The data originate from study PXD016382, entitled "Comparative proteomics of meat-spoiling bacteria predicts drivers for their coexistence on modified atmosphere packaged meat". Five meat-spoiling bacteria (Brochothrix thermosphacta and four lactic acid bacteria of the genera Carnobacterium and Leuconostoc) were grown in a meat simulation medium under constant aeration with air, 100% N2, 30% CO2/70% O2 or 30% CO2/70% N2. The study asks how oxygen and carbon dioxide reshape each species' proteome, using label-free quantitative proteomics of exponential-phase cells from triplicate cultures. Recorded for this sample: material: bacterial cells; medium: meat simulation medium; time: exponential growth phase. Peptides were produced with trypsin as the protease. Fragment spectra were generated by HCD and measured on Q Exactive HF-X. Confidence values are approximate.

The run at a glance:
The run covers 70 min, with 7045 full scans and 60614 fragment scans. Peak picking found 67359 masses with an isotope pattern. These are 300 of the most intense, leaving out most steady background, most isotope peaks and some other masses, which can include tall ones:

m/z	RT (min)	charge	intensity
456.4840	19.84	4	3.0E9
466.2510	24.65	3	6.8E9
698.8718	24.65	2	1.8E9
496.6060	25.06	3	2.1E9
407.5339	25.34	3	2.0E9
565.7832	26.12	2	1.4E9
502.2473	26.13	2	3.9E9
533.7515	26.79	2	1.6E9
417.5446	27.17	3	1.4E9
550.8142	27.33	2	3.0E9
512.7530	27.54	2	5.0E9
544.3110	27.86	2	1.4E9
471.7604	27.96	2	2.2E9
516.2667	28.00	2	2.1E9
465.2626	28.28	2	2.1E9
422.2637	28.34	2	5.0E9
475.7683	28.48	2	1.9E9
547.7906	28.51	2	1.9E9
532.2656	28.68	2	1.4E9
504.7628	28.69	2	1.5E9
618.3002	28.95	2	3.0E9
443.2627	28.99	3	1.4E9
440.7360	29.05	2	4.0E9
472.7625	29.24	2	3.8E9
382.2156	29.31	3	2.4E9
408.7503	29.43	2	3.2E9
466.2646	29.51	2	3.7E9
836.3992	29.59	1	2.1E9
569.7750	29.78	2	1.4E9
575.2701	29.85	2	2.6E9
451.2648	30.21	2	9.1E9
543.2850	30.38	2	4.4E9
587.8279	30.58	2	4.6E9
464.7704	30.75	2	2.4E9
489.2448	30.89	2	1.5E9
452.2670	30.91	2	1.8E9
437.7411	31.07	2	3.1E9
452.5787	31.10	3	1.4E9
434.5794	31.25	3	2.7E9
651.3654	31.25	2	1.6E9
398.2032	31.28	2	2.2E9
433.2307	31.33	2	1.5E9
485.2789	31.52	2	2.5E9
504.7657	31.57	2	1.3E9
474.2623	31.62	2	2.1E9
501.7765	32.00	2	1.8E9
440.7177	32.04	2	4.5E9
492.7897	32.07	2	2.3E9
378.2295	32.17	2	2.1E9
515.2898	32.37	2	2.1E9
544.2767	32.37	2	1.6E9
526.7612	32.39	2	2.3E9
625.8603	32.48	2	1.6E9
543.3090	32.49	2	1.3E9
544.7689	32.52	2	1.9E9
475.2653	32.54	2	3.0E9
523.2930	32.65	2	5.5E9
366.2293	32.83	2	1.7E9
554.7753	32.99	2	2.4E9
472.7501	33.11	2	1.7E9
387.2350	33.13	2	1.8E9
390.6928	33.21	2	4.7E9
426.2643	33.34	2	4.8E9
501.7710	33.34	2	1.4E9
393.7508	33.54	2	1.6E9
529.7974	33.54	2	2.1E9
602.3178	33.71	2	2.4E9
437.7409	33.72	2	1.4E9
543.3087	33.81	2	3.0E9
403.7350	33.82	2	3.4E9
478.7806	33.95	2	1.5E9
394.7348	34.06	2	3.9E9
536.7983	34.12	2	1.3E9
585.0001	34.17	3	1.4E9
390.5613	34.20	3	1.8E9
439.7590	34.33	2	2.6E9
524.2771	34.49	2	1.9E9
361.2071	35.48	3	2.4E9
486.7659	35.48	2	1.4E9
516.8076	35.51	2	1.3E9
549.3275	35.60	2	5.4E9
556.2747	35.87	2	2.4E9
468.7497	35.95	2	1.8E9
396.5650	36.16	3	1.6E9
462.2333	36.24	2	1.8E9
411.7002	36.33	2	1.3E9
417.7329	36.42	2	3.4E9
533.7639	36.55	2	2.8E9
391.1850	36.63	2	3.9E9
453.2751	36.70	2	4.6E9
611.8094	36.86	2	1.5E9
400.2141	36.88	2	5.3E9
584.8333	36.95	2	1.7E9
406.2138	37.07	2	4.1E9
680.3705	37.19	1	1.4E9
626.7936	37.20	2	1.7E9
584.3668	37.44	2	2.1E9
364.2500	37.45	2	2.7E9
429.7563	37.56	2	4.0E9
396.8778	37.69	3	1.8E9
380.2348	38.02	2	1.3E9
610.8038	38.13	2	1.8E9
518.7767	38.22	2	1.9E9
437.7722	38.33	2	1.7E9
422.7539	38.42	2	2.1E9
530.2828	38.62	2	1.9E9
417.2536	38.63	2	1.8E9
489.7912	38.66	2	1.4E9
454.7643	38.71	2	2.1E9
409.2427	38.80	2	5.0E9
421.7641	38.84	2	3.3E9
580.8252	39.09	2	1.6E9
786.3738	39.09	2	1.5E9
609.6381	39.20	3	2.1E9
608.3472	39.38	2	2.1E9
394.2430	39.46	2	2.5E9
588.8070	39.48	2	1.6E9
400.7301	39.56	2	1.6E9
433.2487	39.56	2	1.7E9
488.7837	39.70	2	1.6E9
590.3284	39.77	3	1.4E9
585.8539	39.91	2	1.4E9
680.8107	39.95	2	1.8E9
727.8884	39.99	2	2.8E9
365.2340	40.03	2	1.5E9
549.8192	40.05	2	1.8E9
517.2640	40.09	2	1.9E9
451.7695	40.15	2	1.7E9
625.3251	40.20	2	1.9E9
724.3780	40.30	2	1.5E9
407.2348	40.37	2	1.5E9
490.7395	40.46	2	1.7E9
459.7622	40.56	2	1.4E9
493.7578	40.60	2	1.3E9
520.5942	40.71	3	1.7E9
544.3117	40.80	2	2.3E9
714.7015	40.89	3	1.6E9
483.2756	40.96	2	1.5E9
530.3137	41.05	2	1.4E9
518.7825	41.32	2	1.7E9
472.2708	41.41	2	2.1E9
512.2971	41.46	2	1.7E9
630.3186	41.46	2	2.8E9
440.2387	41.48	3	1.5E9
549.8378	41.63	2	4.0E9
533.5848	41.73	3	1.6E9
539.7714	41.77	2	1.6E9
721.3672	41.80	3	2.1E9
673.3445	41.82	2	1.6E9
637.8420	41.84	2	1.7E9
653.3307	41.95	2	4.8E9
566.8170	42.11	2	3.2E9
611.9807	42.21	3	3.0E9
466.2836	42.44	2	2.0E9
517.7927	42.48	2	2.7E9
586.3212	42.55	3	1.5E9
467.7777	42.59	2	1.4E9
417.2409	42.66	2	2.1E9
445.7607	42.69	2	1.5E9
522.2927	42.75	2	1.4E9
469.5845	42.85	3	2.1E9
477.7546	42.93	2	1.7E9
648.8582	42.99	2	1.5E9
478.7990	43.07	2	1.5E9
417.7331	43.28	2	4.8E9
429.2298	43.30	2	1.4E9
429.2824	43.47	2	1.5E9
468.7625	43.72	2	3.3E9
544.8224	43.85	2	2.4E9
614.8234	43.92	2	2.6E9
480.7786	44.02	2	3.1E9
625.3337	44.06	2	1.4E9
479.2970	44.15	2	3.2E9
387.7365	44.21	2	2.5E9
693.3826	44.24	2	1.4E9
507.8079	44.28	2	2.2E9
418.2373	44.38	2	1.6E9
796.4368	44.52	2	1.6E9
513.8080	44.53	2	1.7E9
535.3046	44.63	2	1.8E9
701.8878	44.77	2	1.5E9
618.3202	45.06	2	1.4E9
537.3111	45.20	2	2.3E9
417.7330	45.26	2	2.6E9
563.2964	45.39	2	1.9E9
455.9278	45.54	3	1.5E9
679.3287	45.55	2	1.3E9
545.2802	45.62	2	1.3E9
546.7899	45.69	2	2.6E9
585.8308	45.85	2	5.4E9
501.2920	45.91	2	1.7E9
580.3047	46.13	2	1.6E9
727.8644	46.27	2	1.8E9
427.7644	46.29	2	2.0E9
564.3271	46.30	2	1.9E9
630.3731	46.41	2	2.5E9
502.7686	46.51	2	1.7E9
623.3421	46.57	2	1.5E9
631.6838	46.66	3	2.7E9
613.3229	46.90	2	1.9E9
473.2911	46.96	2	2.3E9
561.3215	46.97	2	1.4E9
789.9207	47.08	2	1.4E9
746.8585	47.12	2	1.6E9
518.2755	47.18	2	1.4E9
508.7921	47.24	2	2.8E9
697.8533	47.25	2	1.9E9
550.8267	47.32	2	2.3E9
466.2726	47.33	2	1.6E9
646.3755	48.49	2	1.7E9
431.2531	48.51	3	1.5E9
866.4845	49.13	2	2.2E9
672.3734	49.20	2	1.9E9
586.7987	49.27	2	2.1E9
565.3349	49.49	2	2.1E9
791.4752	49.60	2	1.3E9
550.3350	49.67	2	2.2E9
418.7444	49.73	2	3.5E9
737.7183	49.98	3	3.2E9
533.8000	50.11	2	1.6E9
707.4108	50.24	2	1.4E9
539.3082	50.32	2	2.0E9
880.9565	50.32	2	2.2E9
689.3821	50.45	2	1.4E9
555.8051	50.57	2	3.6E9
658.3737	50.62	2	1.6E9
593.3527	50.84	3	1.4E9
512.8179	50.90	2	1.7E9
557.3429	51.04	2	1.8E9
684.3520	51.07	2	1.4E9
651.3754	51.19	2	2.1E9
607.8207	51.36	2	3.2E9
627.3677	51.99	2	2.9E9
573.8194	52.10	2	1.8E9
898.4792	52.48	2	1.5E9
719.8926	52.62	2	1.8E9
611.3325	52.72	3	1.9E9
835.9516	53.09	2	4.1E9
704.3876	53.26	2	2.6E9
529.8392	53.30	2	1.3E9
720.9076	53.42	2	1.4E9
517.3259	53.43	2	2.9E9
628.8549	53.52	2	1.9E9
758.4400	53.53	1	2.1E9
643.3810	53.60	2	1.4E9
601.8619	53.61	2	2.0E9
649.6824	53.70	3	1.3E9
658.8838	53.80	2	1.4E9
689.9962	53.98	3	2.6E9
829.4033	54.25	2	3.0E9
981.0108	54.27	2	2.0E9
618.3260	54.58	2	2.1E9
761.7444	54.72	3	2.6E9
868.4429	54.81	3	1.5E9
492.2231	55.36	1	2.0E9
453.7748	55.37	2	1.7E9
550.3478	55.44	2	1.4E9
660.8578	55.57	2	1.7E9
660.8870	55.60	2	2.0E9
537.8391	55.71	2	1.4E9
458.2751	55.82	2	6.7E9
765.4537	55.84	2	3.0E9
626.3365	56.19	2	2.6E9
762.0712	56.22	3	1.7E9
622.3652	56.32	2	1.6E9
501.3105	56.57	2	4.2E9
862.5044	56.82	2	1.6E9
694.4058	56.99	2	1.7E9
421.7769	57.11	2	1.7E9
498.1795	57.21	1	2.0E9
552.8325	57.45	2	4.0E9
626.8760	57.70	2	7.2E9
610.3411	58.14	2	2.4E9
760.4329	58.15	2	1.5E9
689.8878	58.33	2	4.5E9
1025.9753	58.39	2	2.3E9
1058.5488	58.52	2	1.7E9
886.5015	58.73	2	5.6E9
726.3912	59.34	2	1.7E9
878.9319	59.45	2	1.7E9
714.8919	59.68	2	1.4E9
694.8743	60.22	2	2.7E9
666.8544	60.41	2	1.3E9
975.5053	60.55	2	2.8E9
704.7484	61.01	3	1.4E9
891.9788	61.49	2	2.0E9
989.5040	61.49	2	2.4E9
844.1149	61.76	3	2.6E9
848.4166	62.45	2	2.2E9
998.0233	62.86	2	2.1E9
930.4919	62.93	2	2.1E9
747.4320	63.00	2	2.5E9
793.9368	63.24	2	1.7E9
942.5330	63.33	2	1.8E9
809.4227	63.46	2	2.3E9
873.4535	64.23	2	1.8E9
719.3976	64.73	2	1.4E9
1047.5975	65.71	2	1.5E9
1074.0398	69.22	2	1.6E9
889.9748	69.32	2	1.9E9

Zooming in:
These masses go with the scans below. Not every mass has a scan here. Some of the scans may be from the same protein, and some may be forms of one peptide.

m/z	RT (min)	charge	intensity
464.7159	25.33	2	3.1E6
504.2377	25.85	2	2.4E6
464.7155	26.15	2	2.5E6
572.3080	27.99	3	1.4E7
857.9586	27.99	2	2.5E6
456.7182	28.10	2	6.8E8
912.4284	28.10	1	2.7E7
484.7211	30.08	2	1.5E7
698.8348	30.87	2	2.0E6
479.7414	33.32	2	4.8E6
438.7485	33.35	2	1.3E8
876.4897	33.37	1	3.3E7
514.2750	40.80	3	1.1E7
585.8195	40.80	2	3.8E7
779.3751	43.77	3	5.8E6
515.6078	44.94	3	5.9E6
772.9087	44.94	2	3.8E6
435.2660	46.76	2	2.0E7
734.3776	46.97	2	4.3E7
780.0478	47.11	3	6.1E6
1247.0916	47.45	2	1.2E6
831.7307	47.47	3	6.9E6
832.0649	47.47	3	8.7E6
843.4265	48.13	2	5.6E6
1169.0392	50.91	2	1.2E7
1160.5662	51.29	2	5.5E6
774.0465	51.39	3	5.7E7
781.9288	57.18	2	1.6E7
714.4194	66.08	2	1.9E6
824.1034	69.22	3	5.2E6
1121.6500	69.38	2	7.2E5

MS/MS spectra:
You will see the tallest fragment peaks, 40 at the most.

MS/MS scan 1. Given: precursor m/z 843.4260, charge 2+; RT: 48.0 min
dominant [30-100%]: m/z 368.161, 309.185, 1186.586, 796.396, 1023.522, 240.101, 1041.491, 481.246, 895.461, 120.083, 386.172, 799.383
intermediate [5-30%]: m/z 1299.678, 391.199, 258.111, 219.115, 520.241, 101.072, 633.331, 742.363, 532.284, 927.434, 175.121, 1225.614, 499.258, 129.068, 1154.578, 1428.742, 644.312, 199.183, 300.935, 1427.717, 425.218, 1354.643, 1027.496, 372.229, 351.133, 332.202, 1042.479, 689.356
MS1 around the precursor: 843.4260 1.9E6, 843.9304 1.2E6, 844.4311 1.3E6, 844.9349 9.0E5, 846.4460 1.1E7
What each peak is: 175.12 (y1), 425.22 (y3), 742.36 (y6), 799.38 (y7), 927.43 (y8), 1041.49 (y9), 1154.58 (y10), 1225.61 (y11), 1354.64 (y12), 219.12 (b2), 332.20 (b3), 532.28 (b5), 101.07 (imm. Q), 120.08 (imm. F)
Peptide: AFIEAINQGPGYYSR
Conf.: very strong
Source protein: acylphosphatase (C122C_0998, A0A9Q3SZB5)
Likely interfering peptide: EQQLYQVYIESER, 2+, precursor 842.91. Ions: 258.11 (b2), 386.17 (b3), 391.20 (y3), 499.26 (b4), 520.24 (y4), 633.33 (y5), 796.40 (y6), 895.46 (y7), 1023.52 (y8), 1186.59 (y9), 1299.68 (y10)

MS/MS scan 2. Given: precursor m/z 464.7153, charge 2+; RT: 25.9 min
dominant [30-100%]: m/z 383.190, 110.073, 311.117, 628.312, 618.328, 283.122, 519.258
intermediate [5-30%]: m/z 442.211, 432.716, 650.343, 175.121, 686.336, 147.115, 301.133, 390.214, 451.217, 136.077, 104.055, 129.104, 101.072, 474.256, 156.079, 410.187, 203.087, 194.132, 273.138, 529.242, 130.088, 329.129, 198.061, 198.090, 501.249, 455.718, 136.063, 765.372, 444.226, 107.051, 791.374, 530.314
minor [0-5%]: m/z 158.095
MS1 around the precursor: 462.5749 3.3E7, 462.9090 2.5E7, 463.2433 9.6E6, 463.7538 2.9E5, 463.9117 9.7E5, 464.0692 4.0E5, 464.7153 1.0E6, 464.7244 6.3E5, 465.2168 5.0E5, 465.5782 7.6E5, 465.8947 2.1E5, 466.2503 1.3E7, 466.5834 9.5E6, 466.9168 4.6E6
What each peak is: 147.12 (y1), 650.34 (y6), 130.09 (y1-NH3), 104.06 (imm. M)
Peptide: M[Oxidation]MDSTTVK
Conf.: weak
Other possibilities: MM[Oxidation]DSTTVK (weak)
Too few site-determining ions to place the modification firmly.
Source protein: Large ribosomal subunit protein bL35 (rpmI, A0A9Q3SWP4)

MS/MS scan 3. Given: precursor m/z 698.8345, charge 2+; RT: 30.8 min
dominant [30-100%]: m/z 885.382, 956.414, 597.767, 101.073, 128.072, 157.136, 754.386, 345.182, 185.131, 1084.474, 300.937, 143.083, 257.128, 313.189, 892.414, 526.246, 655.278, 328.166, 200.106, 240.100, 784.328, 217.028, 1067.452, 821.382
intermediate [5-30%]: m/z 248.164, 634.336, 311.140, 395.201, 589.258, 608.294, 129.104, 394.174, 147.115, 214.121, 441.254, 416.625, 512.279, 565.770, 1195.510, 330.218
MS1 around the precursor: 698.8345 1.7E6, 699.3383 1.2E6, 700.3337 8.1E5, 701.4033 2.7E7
What each peak is: 147.12 (y1), 248.16 (y2), 395.20 (y3), 526.25 (y4), 655.28 (y5), 784.33 (y6), 885.38 (y7), 956.41 (y8), 1084.47 (y9), 185.13 (b2), 313.19 (b3), 441.25 (b4), 512.28 (b5), 129.10 (y1-H2O), 821.38 (y7-CH4SO), 892.41 (y8-CH4SO), 1067.45 (y9-NH3), 1195.51 (y10-NH3), 597.77 (y10-H2O++), 157.14 (a2), 200.11 (AQ internal), 257.13 (QQ internal), 328.17 (AQQ internal), 101.07 (imm. Q)
Peptide: LAQQATEEMM[Oxidation]TK
Conf.: strong
Source protein: VIT family protein (KIJ12_01215, A0A9Q3SU77)

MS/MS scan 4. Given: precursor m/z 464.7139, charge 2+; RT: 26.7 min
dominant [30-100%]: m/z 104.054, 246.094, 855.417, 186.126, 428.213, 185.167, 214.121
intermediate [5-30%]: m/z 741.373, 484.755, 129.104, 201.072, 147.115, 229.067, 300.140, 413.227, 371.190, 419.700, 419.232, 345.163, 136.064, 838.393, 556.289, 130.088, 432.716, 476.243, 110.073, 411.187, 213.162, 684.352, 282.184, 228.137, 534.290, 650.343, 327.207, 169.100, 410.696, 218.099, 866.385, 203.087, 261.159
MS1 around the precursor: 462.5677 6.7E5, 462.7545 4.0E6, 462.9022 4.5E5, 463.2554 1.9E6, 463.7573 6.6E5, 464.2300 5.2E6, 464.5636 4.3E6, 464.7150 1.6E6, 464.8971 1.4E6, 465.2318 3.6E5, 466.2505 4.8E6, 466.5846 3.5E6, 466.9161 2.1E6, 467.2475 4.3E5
What each peak is: 147.12 (y1), 650.34 (y6), 129.10 (y1-H2O), 130.09 (y1-NH3), 104.05 (imm. M)
Peptide: M[Oxidation]MDSTTVK
Conf.: weak
Other possibilities: MM[Oxidation]DSTTVK (very weak)
Too few site-determining ions to place the modification firmly.
Source protein: Large ribosomal subunit protein bL35 (rpmI, A0A9Q3SWP4)

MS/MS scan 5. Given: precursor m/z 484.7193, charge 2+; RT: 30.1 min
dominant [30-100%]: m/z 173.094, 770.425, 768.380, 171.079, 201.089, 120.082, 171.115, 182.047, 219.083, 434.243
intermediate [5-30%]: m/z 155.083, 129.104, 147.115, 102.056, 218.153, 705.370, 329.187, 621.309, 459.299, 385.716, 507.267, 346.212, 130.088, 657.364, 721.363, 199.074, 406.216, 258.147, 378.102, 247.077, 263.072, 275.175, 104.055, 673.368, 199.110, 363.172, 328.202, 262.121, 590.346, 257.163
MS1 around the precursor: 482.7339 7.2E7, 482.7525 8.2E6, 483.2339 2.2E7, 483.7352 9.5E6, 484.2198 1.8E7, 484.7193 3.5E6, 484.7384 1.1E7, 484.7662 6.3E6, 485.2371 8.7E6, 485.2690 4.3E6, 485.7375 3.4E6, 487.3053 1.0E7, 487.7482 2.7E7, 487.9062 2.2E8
What each peak is: -
Peptide: unidentified

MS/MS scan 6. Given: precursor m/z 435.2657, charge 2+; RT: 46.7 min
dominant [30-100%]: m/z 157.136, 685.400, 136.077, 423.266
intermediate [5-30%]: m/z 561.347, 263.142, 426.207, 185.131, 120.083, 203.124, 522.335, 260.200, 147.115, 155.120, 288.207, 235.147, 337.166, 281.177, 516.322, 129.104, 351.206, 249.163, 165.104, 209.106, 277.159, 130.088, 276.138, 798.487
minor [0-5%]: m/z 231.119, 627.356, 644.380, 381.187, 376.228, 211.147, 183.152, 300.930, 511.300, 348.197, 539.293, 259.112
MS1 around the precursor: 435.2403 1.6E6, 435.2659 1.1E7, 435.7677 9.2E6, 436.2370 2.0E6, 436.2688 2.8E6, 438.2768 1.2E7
What each peak is: 147.12 (y1), 260.20 (y2), 423.27 (y3), 522.34 (y4), 685.40 (y5), 798.49 (y6), 185.13 (b2), 348.20 (b3), 129.10 (y1-H2O), 130.09 (y1-NH3), 157.14 (a2), 235.15 (YV-CO internal), 249.16 (LY-CO internal), 263.14 (YV internal), 277.16 (LY internal), 376.23 (LYV internal), 426.21 (YVY internal), 539.29 (LYVY internal), 136.08 (imm. Y)
Peptide: ALYVYLK
Conf.: very strong
Source protein: Hypothetical Cytosolic Protein (C122C_1937, A0A9Q3SXV2)

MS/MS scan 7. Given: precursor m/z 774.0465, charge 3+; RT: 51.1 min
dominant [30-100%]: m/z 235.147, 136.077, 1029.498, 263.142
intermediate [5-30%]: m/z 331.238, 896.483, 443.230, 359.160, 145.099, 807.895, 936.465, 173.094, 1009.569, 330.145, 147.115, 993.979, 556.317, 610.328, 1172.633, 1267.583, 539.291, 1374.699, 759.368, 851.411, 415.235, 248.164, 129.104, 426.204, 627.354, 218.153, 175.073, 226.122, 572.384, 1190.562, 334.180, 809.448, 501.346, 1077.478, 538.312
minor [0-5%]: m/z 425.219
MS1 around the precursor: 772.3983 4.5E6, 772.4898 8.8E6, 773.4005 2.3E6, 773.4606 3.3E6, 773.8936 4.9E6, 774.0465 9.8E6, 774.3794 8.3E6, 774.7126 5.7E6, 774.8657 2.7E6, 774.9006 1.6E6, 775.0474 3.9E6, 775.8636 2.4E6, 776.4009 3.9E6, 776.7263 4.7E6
What each peak is: 147.12 (y1), 248.16 (y2), 1267.58 (y11), 759.37 (y13++), 807.90 (y14++), 851.41 (y15++), 936.47 (y17++), 993.98 (y18++), 1029.50 (y19++), 263.14 (b2), 334.18 (b3), 129.10 (y1-H2O), 235.15 (a2), 145.10 (AT-CO internal), 173.09 (AT internal), 136.08 (imm. Y)
Peptide: YVADGISPHLAQQATEEMMTK
Conf.: strong
Source protein: VIT family protein (KIJ12_01215, A0A9Q3SU77)

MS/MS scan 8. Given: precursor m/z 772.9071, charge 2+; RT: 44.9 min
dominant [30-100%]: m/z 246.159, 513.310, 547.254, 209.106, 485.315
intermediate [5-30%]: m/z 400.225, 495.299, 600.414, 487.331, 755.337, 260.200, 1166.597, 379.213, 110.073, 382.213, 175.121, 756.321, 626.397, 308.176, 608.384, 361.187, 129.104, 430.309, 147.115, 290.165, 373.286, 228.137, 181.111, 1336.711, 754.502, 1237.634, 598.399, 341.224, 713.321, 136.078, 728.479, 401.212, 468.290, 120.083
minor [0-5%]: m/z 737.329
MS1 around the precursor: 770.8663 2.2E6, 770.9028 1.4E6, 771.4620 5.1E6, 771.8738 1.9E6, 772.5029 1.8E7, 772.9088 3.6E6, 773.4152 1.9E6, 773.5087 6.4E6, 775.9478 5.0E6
What each peak is: 147.12 (y1), 260.20 (y2), 1166.60 (y10), 1237.63 (y11), 1336.71 (y12), 209.11 (b2), 308.18 (b3), 379.21 (b4), 129.10 (y1-H2O), 290.17 (b3-H2O), 181.11 (a2), 110.07 (imm. H), 120.08 (imm. F)
Peptide: HAVAPFESNNFAIK
Conf.: strong
Source protein: acylphosphatase (C122C_0998, A0A9Q3SZB5)

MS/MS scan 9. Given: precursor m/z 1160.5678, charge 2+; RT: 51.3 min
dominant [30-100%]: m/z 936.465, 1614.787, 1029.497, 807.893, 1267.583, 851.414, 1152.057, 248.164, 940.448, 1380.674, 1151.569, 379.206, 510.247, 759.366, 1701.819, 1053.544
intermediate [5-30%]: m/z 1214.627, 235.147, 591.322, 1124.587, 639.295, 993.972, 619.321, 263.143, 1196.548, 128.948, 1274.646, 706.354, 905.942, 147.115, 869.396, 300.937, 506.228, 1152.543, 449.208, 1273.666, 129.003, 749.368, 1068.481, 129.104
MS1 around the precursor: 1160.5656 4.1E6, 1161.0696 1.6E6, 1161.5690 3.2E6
The same neutral mass as scan 7, at another charge and at about the same time. The peaks in common include that scan's y2, y11, y13++, y14++, y15++, y17++, y18++ and y19++.
What each peak is: 147.12 (y1), 248.16 (y2), 379.21 (y3), 510.25 (y4), 639.30 (y5), 869.40 (y7), 1068.48 (y9), 1196.55 (y10), 1267.58 (y11), 1380.67 (y12), 759.37 (y13++), 1614.79 (y14), 807.89 (y14++), 1701.82 (y15), 851.41 (y15++), 936.47 (y17++), 993.97 (y18++), 1029.50 (y19++), 263.14 (b2), 449.21 (b4), 506.23 (b5), 619.32 (b6), 706.35 (b7), 940.45 (b9), 1053.54 (b10), 1124.59 (b11), 905.94 (b17++), 129.10 (y1-H2O), 235.15 (a2), 591.32 (a6), 1151.57 (precursor-H2O++), 1152.06 (precursor-NH3++)
Peptide: YVADGISPHLAQQATEEMMTK
Conf.: very strong
Source protein: VIT family protein (KIJ12_01215, A0A9Q3SU77)

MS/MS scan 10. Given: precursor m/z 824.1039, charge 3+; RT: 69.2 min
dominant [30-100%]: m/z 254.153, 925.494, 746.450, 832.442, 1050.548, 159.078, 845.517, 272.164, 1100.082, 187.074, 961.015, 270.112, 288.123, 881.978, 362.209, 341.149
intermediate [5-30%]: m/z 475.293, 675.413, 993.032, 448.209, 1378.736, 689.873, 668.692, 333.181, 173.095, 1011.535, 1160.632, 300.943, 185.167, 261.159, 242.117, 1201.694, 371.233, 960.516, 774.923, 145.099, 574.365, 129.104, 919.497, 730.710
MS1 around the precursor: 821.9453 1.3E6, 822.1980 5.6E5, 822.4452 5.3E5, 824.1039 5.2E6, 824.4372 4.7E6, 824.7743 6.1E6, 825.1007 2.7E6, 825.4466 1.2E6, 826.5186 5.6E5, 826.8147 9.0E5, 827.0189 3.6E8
What each peak is: 261.16 (y2), 362.21 (y3), 475.29 (y4), 574.37 (y5), 675.41 (y6), 746.45 (y7), 845.52 (y8), 1201.69 (y11), 919.50 (y17++), 993.03 (y18++), 1050.55 (y19++), 1100.08 (y20++), 159.08 (b2), 272.16 (b3), 371.23 (b4), 129.10 (y1-H2O), 173.10 (y3-NH3++), 254.15 (b3-H2O), 187.07 (AD internal)
Peptide: ASIVDFADEHAIDQLVATVLTNK
Conf.: strong
Source protein: Carbamoyl phosphate synthase small chain (carA, A0A9Q3SWS8)

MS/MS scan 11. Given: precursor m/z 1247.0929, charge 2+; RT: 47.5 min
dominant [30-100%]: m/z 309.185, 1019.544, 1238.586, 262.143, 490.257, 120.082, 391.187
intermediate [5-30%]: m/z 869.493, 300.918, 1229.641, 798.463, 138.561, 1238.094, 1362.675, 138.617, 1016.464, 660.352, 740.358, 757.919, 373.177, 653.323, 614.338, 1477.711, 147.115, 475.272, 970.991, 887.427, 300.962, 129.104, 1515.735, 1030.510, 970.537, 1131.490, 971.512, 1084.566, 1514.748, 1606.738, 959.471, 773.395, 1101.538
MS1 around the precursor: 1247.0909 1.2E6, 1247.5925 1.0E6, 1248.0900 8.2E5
What each peak is: 147.12 (y1), 262.14 (y2), 391.19 (y3), 490.26 (y4), 653.32 (y5), 740.36 (y6), 887.43 (y7), 1016.46 (y8), 1131.49 (y9), 614.34 (b5), 798.46 (b7), 869.49 (b8), 970.54 (b9), 1084.57 (b10), 1362.68 (b12), 1477.71 (b13), 1606.74 (b14), 129.10 (y1-H2O), 373.18 (y3-H2O), 1229.64 (b11-H2O), 1238.09 (precursor-H2O++), 1238.59 (precursor-NH3++), 120.08 (imm. F)
Peptide: RVQTEALATNYDDEFSYVEDK
Conf.: very strong
Source protein: VIT family protein (KIJ12_01215, A0A9Q3SU77)

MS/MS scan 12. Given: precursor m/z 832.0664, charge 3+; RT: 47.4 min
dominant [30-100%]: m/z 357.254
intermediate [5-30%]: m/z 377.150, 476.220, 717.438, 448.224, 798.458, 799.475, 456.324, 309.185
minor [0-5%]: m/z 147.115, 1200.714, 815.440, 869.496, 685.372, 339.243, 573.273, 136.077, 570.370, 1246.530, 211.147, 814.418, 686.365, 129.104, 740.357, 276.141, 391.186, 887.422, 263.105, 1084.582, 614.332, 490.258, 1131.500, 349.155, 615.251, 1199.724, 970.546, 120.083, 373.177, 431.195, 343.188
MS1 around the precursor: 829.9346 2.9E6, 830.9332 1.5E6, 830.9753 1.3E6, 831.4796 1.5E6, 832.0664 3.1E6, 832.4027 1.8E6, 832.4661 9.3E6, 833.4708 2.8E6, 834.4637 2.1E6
What each peak is: 147.12 (y1), 391.19 (y3), 490.26 (y4), 740.36 (y6), 887.42 (y7), 1131.50 (y9), 1246.53 (y10), 614.33 (b5), 685.37 (b6), 343.19 (b6++), 798.46 (b7), 869.50 (b8), 970.55 (b9), 1084.58 (b10), 129.10 (y1-H2O), 373.18 (y3-H2O), 615.25 (y10-NH3++), 120.08 (imm. F), 136.08 (imm. Y)
Peptide: RVQTEALATNYDDEFSYVEDK with an M+1 precursor
Conf.: very strong
Source protein: VIT family protein (KIJ12_01215, A0A9Q3SU77)

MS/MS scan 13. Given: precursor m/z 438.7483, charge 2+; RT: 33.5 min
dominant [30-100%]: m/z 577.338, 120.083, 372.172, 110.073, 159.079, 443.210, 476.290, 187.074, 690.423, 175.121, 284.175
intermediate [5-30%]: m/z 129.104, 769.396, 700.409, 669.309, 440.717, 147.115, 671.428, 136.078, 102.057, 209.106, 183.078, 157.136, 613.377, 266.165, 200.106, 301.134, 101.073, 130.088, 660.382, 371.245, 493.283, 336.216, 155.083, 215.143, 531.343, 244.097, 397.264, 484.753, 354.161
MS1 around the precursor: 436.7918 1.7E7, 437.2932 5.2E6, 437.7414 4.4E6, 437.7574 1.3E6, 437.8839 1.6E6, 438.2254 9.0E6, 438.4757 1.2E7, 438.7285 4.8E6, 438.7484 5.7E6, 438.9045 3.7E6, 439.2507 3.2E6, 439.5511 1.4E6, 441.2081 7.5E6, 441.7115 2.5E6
What each peak is: 175.12 (y1), 476.29 (y4), 577.34 (y5), 690.42 (y6), 187.07 (b2), 159.08 (a2)
Peptide: DALTTTVR
Conf.: very strong
Source protein: VIT family protein (KIJ12_01215, A0A9Q3SU77)

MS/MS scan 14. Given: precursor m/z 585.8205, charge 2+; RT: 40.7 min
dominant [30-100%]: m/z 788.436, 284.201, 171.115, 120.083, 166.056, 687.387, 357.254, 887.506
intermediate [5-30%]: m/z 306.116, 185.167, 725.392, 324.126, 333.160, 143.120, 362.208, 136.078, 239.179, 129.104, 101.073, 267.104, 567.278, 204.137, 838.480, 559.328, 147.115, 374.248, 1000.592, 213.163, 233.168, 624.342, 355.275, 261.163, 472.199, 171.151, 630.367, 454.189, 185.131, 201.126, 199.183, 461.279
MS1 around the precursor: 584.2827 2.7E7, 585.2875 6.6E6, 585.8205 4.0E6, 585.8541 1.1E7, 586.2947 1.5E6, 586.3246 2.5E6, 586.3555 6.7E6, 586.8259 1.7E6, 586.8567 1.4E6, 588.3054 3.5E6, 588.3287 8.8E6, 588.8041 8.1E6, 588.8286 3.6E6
What each peak is: 147.12 (y1), 362.21 (y3), 461.28 (y4), 624.34 (y5), 725.39 (y6), 838.48 (y7), 333.16 (b3), 129.10 (y1-H2O), 101.07 (imm. Q), 120.08 (imm. F), 136.08 (imm. Y)
Peptide: FGQLTYVSQK
Conf.: very strong
Source protein: Hypothetical Cytosolic Protein (C122C_1937, A0A9Q3SXV2)
Likely interfering peptide: VALVTGAGQGIGK, 2+, precursor 585.85. Ions: 171.12 (b2), 204.14 (y2), 284.20 (b3), 374.25 (y4), 559.33 (y6), 630.37 (y7), 687.39 (y8), 788.44 (y9), 887.51 (y10), 1000.59 (y11)

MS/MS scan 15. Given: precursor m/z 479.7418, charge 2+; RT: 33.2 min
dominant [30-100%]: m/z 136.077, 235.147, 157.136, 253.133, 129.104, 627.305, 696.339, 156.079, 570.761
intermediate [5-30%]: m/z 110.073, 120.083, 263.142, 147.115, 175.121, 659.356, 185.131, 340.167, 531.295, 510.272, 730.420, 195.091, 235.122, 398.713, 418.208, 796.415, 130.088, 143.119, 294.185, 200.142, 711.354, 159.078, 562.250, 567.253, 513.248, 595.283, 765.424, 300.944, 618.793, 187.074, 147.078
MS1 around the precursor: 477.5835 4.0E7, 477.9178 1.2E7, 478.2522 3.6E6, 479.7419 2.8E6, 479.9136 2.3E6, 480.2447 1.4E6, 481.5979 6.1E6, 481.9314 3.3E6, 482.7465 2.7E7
Compared with scan 9, the neutral mass is about 1361.65 Da lighter. The peaks in common include scan 9's b2. Shifted by that mass: scan 9's y14 to 253.13 (y2 here), y15 to 340.17 (y3 here).
What each peak is: 156.08 (y1), 253.13 (y2), 340.17 (y3), 510.27 (y5), 696.34 (y7), 263.14 (b2), 235.12 (y2-H2O), 235.15 (a2), 159.08 (AD-CO internal), 187.07 (AD internal), 110.07 (imm. H), 136.08 (imm. Y)
Peptide: YVADGISPH
Conf.: very strong
Source protein: VIT family protein (KIJ12_01215, A0A9Q3SU77)

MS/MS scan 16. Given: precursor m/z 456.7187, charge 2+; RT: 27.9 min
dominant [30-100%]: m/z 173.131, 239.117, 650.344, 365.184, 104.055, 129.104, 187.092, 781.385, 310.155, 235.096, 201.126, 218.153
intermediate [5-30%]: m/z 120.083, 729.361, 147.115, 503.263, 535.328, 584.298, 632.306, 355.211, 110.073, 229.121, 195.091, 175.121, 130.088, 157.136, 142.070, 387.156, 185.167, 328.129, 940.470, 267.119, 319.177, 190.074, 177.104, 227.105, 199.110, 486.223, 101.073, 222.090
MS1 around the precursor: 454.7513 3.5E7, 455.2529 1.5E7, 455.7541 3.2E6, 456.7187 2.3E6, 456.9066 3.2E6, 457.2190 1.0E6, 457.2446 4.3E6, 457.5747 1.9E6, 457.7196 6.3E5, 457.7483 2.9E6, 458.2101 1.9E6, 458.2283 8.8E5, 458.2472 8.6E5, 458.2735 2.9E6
What each peak is: 147.12 (y1), 650.34 (y6), 781.39 (y7), 129.10 (y1-H2O), 130.09 (y1-NH3), 235.10 (a2), 104.06 (imm. M)
Peptide: MMDSTTVK
Conf.: strong
Source protein: Large ribosomal subunit protein bL35 (rpmI, A0A9Q3SWP4)

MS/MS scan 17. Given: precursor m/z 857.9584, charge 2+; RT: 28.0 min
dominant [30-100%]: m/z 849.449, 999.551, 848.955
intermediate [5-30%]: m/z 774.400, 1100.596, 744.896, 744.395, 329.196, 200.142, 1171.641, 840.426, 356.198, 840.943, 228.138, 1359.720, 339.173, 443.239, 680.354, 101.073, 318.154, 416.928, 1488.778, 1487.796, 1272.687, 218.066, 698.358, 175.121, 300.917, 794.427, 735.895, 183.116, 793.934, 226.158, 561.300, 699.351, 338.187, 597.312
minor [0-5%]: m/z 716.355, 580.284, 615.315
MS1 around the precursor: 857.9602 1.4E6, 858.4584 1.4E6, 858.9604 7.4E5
What each peak is: 175.12 (y1), 329.20 (y3), 443.24 (y4), 774.40 (y7), 999.55 (y9), 1100.60 (y10), 1171.64 (y11), 1272.69 (y12), 1359.72 (y13), 680.35 (y13++), 1487.80 (y14), 744.40 (y14++), 793.93 (y15++), 228.14 (b2), 356.20 (b3), 615.32 (b6), 716.36 (b7), 338.19 (b3-H2O), 339.17 (b3-NH3), 597.31 (b6-H2O), 698.36 (b7-H2O), 699.35 (b7-NH3), 101.07 (a1), 200.14 (a2), 848.96 (precursor-H2O++), 849.45 (precursor-NH3++), 226.16 (PK internal), 744.90 (y14++ iso1)
Peptide: QVQSTATPKPYANPGR
Conf.: very strong
Source protein: Carbamoyl phosphate synthase small chain (carA, A0A9Q3SWS8)

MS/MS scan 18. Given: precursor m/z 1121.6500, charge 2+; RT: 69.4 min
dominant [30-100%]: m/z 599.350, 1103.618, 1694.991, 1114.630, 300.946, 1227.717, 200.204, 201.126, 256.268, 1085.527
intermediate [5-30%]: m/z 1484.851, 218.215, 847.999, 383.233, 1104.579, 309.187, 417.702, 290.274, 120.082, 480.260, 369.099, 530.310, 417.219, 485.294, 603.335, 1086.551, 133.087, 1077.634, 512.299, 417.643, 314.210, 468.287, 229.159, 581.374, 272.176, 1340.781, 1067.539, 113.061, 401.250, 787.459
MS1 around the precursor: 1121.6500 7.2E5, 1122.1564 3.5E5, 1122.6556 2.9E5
What each peak is: 272.18 (y2), 603.34 (y5), 787.46 (y7), 1114.63 (y10), 1227.72 (y11), 1340.78 (y12), 1484.85 (y14), 1694.99 (y16), 848.00 (y16++), 201.13 (b2), 314.21 (b3), 401.25 (b4), 383.23 (b4-H2O), 530.31 (b5-H2O), 468.29 (PIGSI internal), 512.30 (PMVAI internal), 581.37 (PIGSIL internal), 120.08 (imm. F)
Peptide: SLISFPIGSILPMVAISLMPR
Conf.: very strong
Source protein: VIT family protein (KIJ12_01215, A0A9Q3SU77)

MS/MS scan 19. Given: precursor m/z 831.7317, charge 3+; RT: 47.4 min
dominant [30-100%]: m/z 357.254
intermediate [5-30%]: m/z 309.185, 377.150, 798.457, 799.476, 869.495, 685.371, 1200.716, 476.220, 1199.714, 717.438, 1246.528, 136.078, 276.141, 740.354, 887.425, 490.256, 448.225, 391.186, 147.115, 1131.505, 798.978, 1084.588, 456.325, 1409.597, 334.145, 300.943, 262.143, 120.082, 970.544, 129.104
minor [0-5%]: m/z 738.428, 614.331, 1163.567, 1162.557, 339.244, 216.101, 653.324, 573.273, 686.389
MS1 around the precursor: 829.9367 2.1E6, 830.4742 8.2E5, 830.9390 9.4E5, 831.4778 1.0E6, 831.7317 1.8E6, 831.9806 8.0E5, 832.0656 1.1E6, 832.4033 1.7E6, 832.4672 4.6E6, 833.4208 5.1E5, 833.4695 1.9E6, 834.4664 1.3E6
The same neutral mass as scan 11, in a different charge state and at about the same time. The peaks in common include scan 11's y1, y2, y3, y4, y5, y6, y7 and y9.
What each peak is: 147.12 (y1), 262.14 (y2), 391.19 (y3), 490.26 (y4), 653.32 (y5), 740.35 (y6), 887.43 (y7), 1131.51 (y9), 1246.53 (y10), 1409.60 (y11), 614.33 (b5), 685.37 (b6), 798.46 (b7), 869.50 (b8), 970.54 (b9), 1084.59 (b10), 129.10 (y1-H2O), 120.08 (imm. F), 136.08 (imm. Y)
Peptide: RVQTEALATNYDDEFSYVEDK
Conf.: very strong
Source protein: VIT family protein (KIJ12_01215, A0A9Q3SU77)

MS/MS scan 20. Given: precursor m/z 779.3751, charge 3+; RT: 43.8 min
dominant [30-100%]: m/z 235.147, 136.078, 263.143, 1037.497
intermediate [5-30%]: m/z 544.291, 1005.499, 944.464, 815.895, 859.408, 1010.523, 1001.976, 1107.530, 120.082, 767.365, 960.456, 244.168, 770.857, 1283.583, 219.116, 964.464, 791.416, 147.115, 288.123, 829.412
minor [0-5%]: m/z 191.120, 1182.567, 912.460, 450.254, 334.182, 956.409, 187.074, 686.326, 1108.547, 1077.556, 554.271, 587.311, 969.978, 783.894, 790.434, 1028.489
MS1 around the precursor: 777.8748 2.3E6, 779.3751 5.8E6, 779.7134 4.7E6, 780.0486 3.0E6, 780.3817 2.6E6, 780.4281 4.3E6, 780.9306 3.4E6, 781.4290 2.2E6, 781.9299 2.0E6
Compared with scan 9, the neutral mass is about 15.98 Da heavier. The peaks in common include that scan's b2 and y1. Shifted by that mass, divided by the ion's charge: scan 9's y11 to 1283.58, y13++ to 767.37, y14++ to 815.90, y15++ to 859.41, y17++ to 944.46.
What each peak is: 147.12 (y1), 1283.58 (y11), 767.37 (y13++), 815.90 (y14++), 859.41 (y15++), 944.46 (y17++), 1001.98 (y18++), 1037.50 (y19++), 263.14 (b2), 334.18 (b3), 783.89 (y14-CH4SO++), 912.46 (y17-CH4SO++), 969.98 (y18-CH4SO++), 1005.50 (y19-CH4SO++), 1028.49 (y19-H2O++), 235.15 (a2), 187.07 (AD internal), 450.25 (HLAQ internal), 136.08 (imm. Y)
Peptide: YVADGISPHLAQQATEEM[Oxidation]MTK
Conf.: weak
Other possibilities: YVADGISPHLAQQATEEMM[Oxidation]TK (weak)
Too few site-determining ions to place the modification firmly.
Source protein: VIT family protein (KIJ12_01215, A0A9Q3SU77)

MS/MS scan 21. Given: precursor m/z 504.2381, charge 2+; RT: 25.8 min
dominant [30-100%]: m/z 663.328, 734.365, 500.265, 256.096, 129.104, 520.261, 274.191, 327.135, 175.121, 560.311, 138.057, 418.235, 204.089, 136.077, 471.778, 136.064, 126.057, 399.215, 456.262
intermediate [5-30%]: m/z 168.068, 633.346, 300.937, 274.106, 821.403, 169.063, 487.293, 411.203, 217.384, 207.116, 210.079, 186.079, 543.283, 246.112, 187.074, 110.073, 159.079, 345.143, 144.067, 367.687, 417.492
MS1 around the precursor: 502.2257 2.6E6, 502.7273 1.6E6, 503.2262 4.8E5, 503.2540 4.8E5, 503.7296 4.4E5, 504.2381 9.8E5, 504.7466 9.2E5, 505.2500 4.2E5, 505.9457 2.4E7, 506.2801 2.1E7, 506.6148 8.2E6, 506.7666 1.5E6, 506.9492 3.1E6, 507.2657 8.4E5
What each peak is: 175.12 (y1), 399.22 (y3), 500.27 (y4), 663.33 (y5), 734.37 (y6), 367.69 (y6++), 821.40 (y7), 411.20 (y7++), 187.07 (b2), 274.11 (b3), 345.14 (b4), 169.06 (b2-H2O), 256.10 (b3-H2O), 327.14 (b4-H2O), 159.08 (a2), 246.11 (a3), 110.07 (imm. H), 136.08 (imm. Y)
Peptide: [Formyl]-SASAYTSHR
Conf.: moderate
Other possibilities: S[Formyl]ASAYTSHR (very weak)
Too few site-determining ions to place the modification firmly.
Source protein: Large ribosomal subunit protein bL35 (rpmI, A0A9Q3SWP4)

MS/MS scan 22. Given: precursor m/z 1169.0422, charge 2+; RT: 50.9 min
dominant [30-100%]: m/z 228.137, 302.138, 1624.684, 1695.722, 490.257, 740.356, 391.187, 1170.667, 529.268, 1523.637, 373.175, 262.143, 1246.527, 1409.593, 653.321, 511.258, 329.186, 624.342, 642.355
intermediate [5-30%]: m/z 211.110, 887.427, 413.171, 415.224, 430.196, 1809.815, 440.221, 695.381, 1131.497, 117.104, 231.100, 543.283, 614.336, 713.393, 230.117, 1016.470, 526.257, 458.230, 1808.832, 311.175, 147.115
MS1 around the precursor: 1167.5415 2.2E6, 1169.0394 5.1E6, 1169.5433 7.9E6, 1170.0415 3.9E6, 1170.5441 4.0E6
Relative to scan 11, this peptide measures about 156.10 Da lighter. Recurring here: that scan's y2, y3, y4, y5, y6, y7, y8 and y9. Moved by the same mass: scan 11's b5 to 458.23 (b4 here), b7 to 642.36 (b6 here), b8 to 713.39 (b7 here).
What each peak is: 147.12 (y1), 262.14 (y2), 391.19 (y3), 490.26 (y4), 653.32 (y5), 740.36 (y6), 887.43 (y7), 1016.47 (y8), 1131.50 (y9), 1246.53 (y10), 1409.59 (y11), 1523.64 (y12), 1624.68 (y13), 1695.72 (y14), 228.14 (b2), 329.19 (b3), 458.23 (b4), 529.27 (b5), 642.36 (b6), 713.39 (b7), 373.18 (y3-H2O), 211.11 (b2-NH3), 311.18 (b3-H2O), 440.22 (b4-H2O), 511.26 (b5-H2O), 624.34 (b6-H2O), 695.38 (b7-H2O), 230.12 (QT internal), 231.10 (TE internal), 302.14 (TEA internal), 415.22 (TEAL internal), 430.20 (QTEA internal)
Peptide: VQTEALATNYDDEFSYVEDK
Conf.: very strong
Source protein: VIT family protein (KIJ12_01215, A0A9Q3SU77)

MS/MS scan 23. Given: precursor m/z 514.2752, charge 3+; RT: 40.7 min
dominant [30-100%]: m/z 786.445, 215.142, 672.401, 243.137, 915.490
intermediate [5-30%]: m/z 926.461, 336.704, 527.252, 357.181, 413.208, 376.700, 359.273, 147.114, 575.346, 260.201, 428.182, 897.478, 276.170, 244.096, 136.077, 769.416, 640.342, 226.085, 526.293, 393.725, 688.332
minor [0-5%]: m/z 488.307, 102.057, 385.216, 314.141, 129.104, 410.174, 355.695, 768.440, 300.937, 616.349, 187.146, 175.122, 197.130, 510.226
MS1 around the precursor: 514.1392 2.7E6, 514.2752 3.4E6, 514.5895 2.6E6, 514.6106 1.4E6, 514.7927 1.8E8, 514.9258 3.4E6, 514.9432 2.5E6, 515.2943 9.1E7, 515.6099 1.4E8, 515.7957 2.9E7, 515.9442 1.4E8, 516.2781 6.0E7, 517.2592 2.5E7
What each peak is: 175.12 (y1), 276.17 (y2), 136.08 (imm. Y)
Peptide: QHNIPGLYQVDTR
Conf.: weak
Other possibilities: LVNQGMILGSNHEK with an M+1 precursor (very weak)
The fragments do not clearly separate these candidates.
Source protein: Carbamoyl phosphate synthase small chain (carA, A0A9Q3SWS8), if the peptide is right

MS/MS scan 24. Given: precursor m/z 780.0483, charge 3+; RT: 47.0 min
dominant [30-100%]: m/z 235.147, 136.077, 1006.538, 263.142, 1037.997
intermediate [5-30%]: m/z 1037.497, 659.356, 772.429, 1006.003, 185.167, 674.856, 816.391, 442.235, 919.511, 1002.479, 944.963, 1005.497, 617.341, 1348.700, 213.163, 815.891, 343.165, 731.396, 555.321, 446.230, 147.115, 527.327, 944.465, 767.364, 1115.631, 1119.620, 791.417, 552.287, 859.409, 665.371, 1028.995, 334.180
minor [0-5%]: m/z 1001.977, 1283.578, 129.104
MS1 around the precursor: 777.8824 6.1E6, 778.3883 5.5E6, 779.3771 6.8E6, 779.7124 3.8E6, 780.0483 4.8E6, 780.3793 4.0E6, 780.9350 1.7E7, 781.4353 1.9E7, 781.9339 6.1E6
What each peak is: 147.12 (y1), 1283.58 (y11), 767.36 (y13++), 815.89 (y14++), 859.41 (y15++), 944.47 (y17++), 1001.98 (y18++), 1037.50 (y19++), 263.14 (b2), 334.18 (b3), 129.10 (y1-H2O), 1005.50 (y19-CH4SO++), 235.15 (a2), 343.17 (VADG internal), 136.08 (imm. Y), 816.39 (y14++ iso1), 944.96 (y17++ iso1), 1002.48 (y18++ iso1), 1006.00 (y19-CH4SO++ iso1), 1038.00 (y19++ iso1)
Peptide: YVADGISPHLAQQATEEM[Oxidation]MTK with an M+2 precursor
Conf.: weak
Other possibilities: YVADGISPHLAQQATEEMM[Oxidation]TK with an M+2 precursor (very weak)
Too few site-determining ions to place the modification firmly.
Source protein: VIT family protein (KIJ12_01215, A0A9Q3SU77)

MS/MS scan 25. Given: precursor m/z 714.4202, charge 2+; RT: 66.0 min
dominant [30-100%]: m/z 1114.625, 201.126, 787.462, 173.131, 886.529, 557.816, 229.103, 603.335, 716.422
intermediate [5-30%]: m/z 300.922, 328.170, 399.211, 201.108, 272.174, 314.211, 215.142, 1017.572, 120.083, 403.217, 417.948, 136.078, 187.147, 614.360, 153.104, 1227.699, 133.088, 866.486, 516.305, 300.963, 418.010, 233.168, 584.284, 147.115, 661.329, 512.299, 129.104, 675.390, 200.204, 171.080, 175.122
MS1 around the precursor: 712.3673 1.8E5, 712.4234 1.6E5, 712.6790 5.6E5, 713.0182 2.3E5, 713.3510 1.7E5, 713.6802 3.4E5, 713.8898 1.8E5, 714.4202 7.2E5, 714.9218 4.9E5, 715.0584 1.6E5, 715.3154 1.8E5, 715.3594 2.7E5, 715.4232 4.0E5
Compared with scan 18, this peptide measures about 814.46 Da lighter. The peaks in common include scan 18's b2, b3, y2, y5, y7 and y10.
What each peak is: 175.12 (y1), 272.17 (y2), 403.22 (y3), 516.31 (y4), 603.34 (y5), 716.42 (y6), 787.46 (y7), 886.53 (y8), 1017.57 (y9), 1114.63 (y10), 557.82 (y10++), 614.36 (y11++), 201.13 (b2), 314.21 (b3), 173.13 (a2), 201.11 (PM-CO internal), 229.10 (PM internal), 328.17 (PMV internal), 399.21 (PMVA internal), 512.30 (PMVAI internal)
Peptide: SILPMVAISLMPR
Conf.: very strong
Source protein: VIT family protein (KIJ12_01215, A0A9Q3SU77)

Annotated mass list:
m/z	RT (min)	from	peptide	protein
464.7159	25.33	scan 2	M[Oxidation]MDSTTVK (site uncertain)	rpmI
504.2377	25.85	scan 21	[Formyl]-SASAYTSHR (site uncertain)	rpmI
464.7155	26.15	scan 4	M[Oxidation]MDSTTVK (site uncertain)	rpmI
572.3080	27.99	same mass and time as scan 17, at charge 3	QVQSTATPKPYANPGR	carA
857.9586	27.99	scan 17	QVQSTATPKPYANPGR	carA
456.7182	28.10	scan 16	MMDSTTVK	rpmI
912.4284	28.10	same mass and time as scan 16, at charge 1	MMDSTTVK	rpmI
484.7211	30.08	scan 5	unknown	-
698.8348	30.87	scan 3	LAQQATEEMM[Oxidation]TK	VIT family protein (A0A9Q3SU77)
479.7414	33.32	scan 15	YVADGISPH	VIT family protein (A0A9Q3SU77)
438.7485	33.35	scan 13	DALTTTVR	VIT family protein (A0A9Q3SU77)
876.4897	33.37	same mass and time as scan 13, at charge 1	DALTTTVR	VIT family protein (A0A9Q3SU77)
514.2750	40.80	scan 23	QHNIPGLYQVDTR (only a guess)	carA, if the peptide is right
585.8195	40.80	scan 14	FGQLTYVSQK	Hypothetical Cytosolic Protein (A0A9Q3SXV2)
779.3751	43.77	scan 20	YVADGISPHLAQQATEEM[Oxidation]MTK (site uncertain)	VIT family protein (A0A9Q3SU77)
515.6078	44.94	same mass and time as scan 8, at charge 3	HAVAPFESNNFAIK	acylphosphatase (A0A9Q3SZB5)
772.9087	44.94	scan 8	HAVAPFESNNFAIK	acylphosphatase (A0A9Q3SZB5)
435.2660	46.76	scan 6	ALYVYLK	Hypothetical Cytosolic Protein (A0A9Q3SXV2)
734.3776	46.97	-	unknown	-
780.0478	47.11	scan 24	YVADGISPHLAQQATEEM[Oxidation]MTK with an M+2 precursor (site uncertain)	VIT family protein (A0A9Q3SU77)
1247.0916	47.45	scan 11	RVQTEALATNYDDEFSYVEDK	VIT family protein (A0A9Q3SU77)
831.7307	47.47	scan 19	RVQTEALATNYDDEFSYVEDK	VIT family protein (A0A9Q3SU77)
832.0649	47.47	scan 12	RVQTEALATNYDDEFSYVEDK with an M+1 precursor	VIT family protein (A0A9Q3SU77)
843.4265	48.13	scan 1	AFIEAINQGPGYYSR	acylphosphatase (A0A9Q3SZB5)
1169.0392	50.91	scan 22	VQTEALATNYDDEFSYVEDK	VIT family protein (A0A9Q3SU77)
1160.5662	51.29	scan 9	YVADGISPHLAQQATEEMMTK	VIT family protein (A0A9Q3SU77)
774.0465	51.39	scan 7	YVADGISPHLAQQATEEMMTK	VIT family protein (A0A9Q3SU77)
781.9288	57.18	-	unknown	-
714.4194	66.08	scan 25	SILPMVAISLMPR	VIT family protein (A0A9Q3SU77)
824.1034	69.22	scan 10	ASIVDFADEHAIDQLVATVLTNK	carA
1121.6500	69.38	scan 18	SLISFPIGSILPMVAISLMPR	VIT family protein (A0A9Q3SU77)

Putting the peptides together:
- Scans 1 and 8: 2 peptides of acylphosphatase (C122C_0998, A0A9Q3SZB5). These scans cover residues 56-70 and 77-90 of its 90 residues.
- Scans 2, 4, 16 and 21: 2 peptides of Large ribosomal subunit protein bL35 (rpmI, A0A9Q3SWP4). These scans cover residues 24-32 and 49-56 of its 65 residues.
- Scans 3, 7, 9, 11, 12, 13, 15, 18, 19, 20, 22, 24 and 25: 8 peptides of VIT family protein (KIJ12_01215, A0A9Q3SU77). These scans cover residues 79-128 and 148-168 of its 224 residues.
- Scans 6 and 14: 2 peptides of Hypothetical Cytosolic Protein (C122C_1937, A0A9Q3SXV2). These scans cover residues 10-16 and 27-36 of its 95 residues.
- Scans 10 and 17: 2 peptides of Carbamoyl phosphate synthase small chain (carA, A0A9Q3SWS8). These scans cover residues 129-167 of its 361 residues. Scan 23 may belong here too.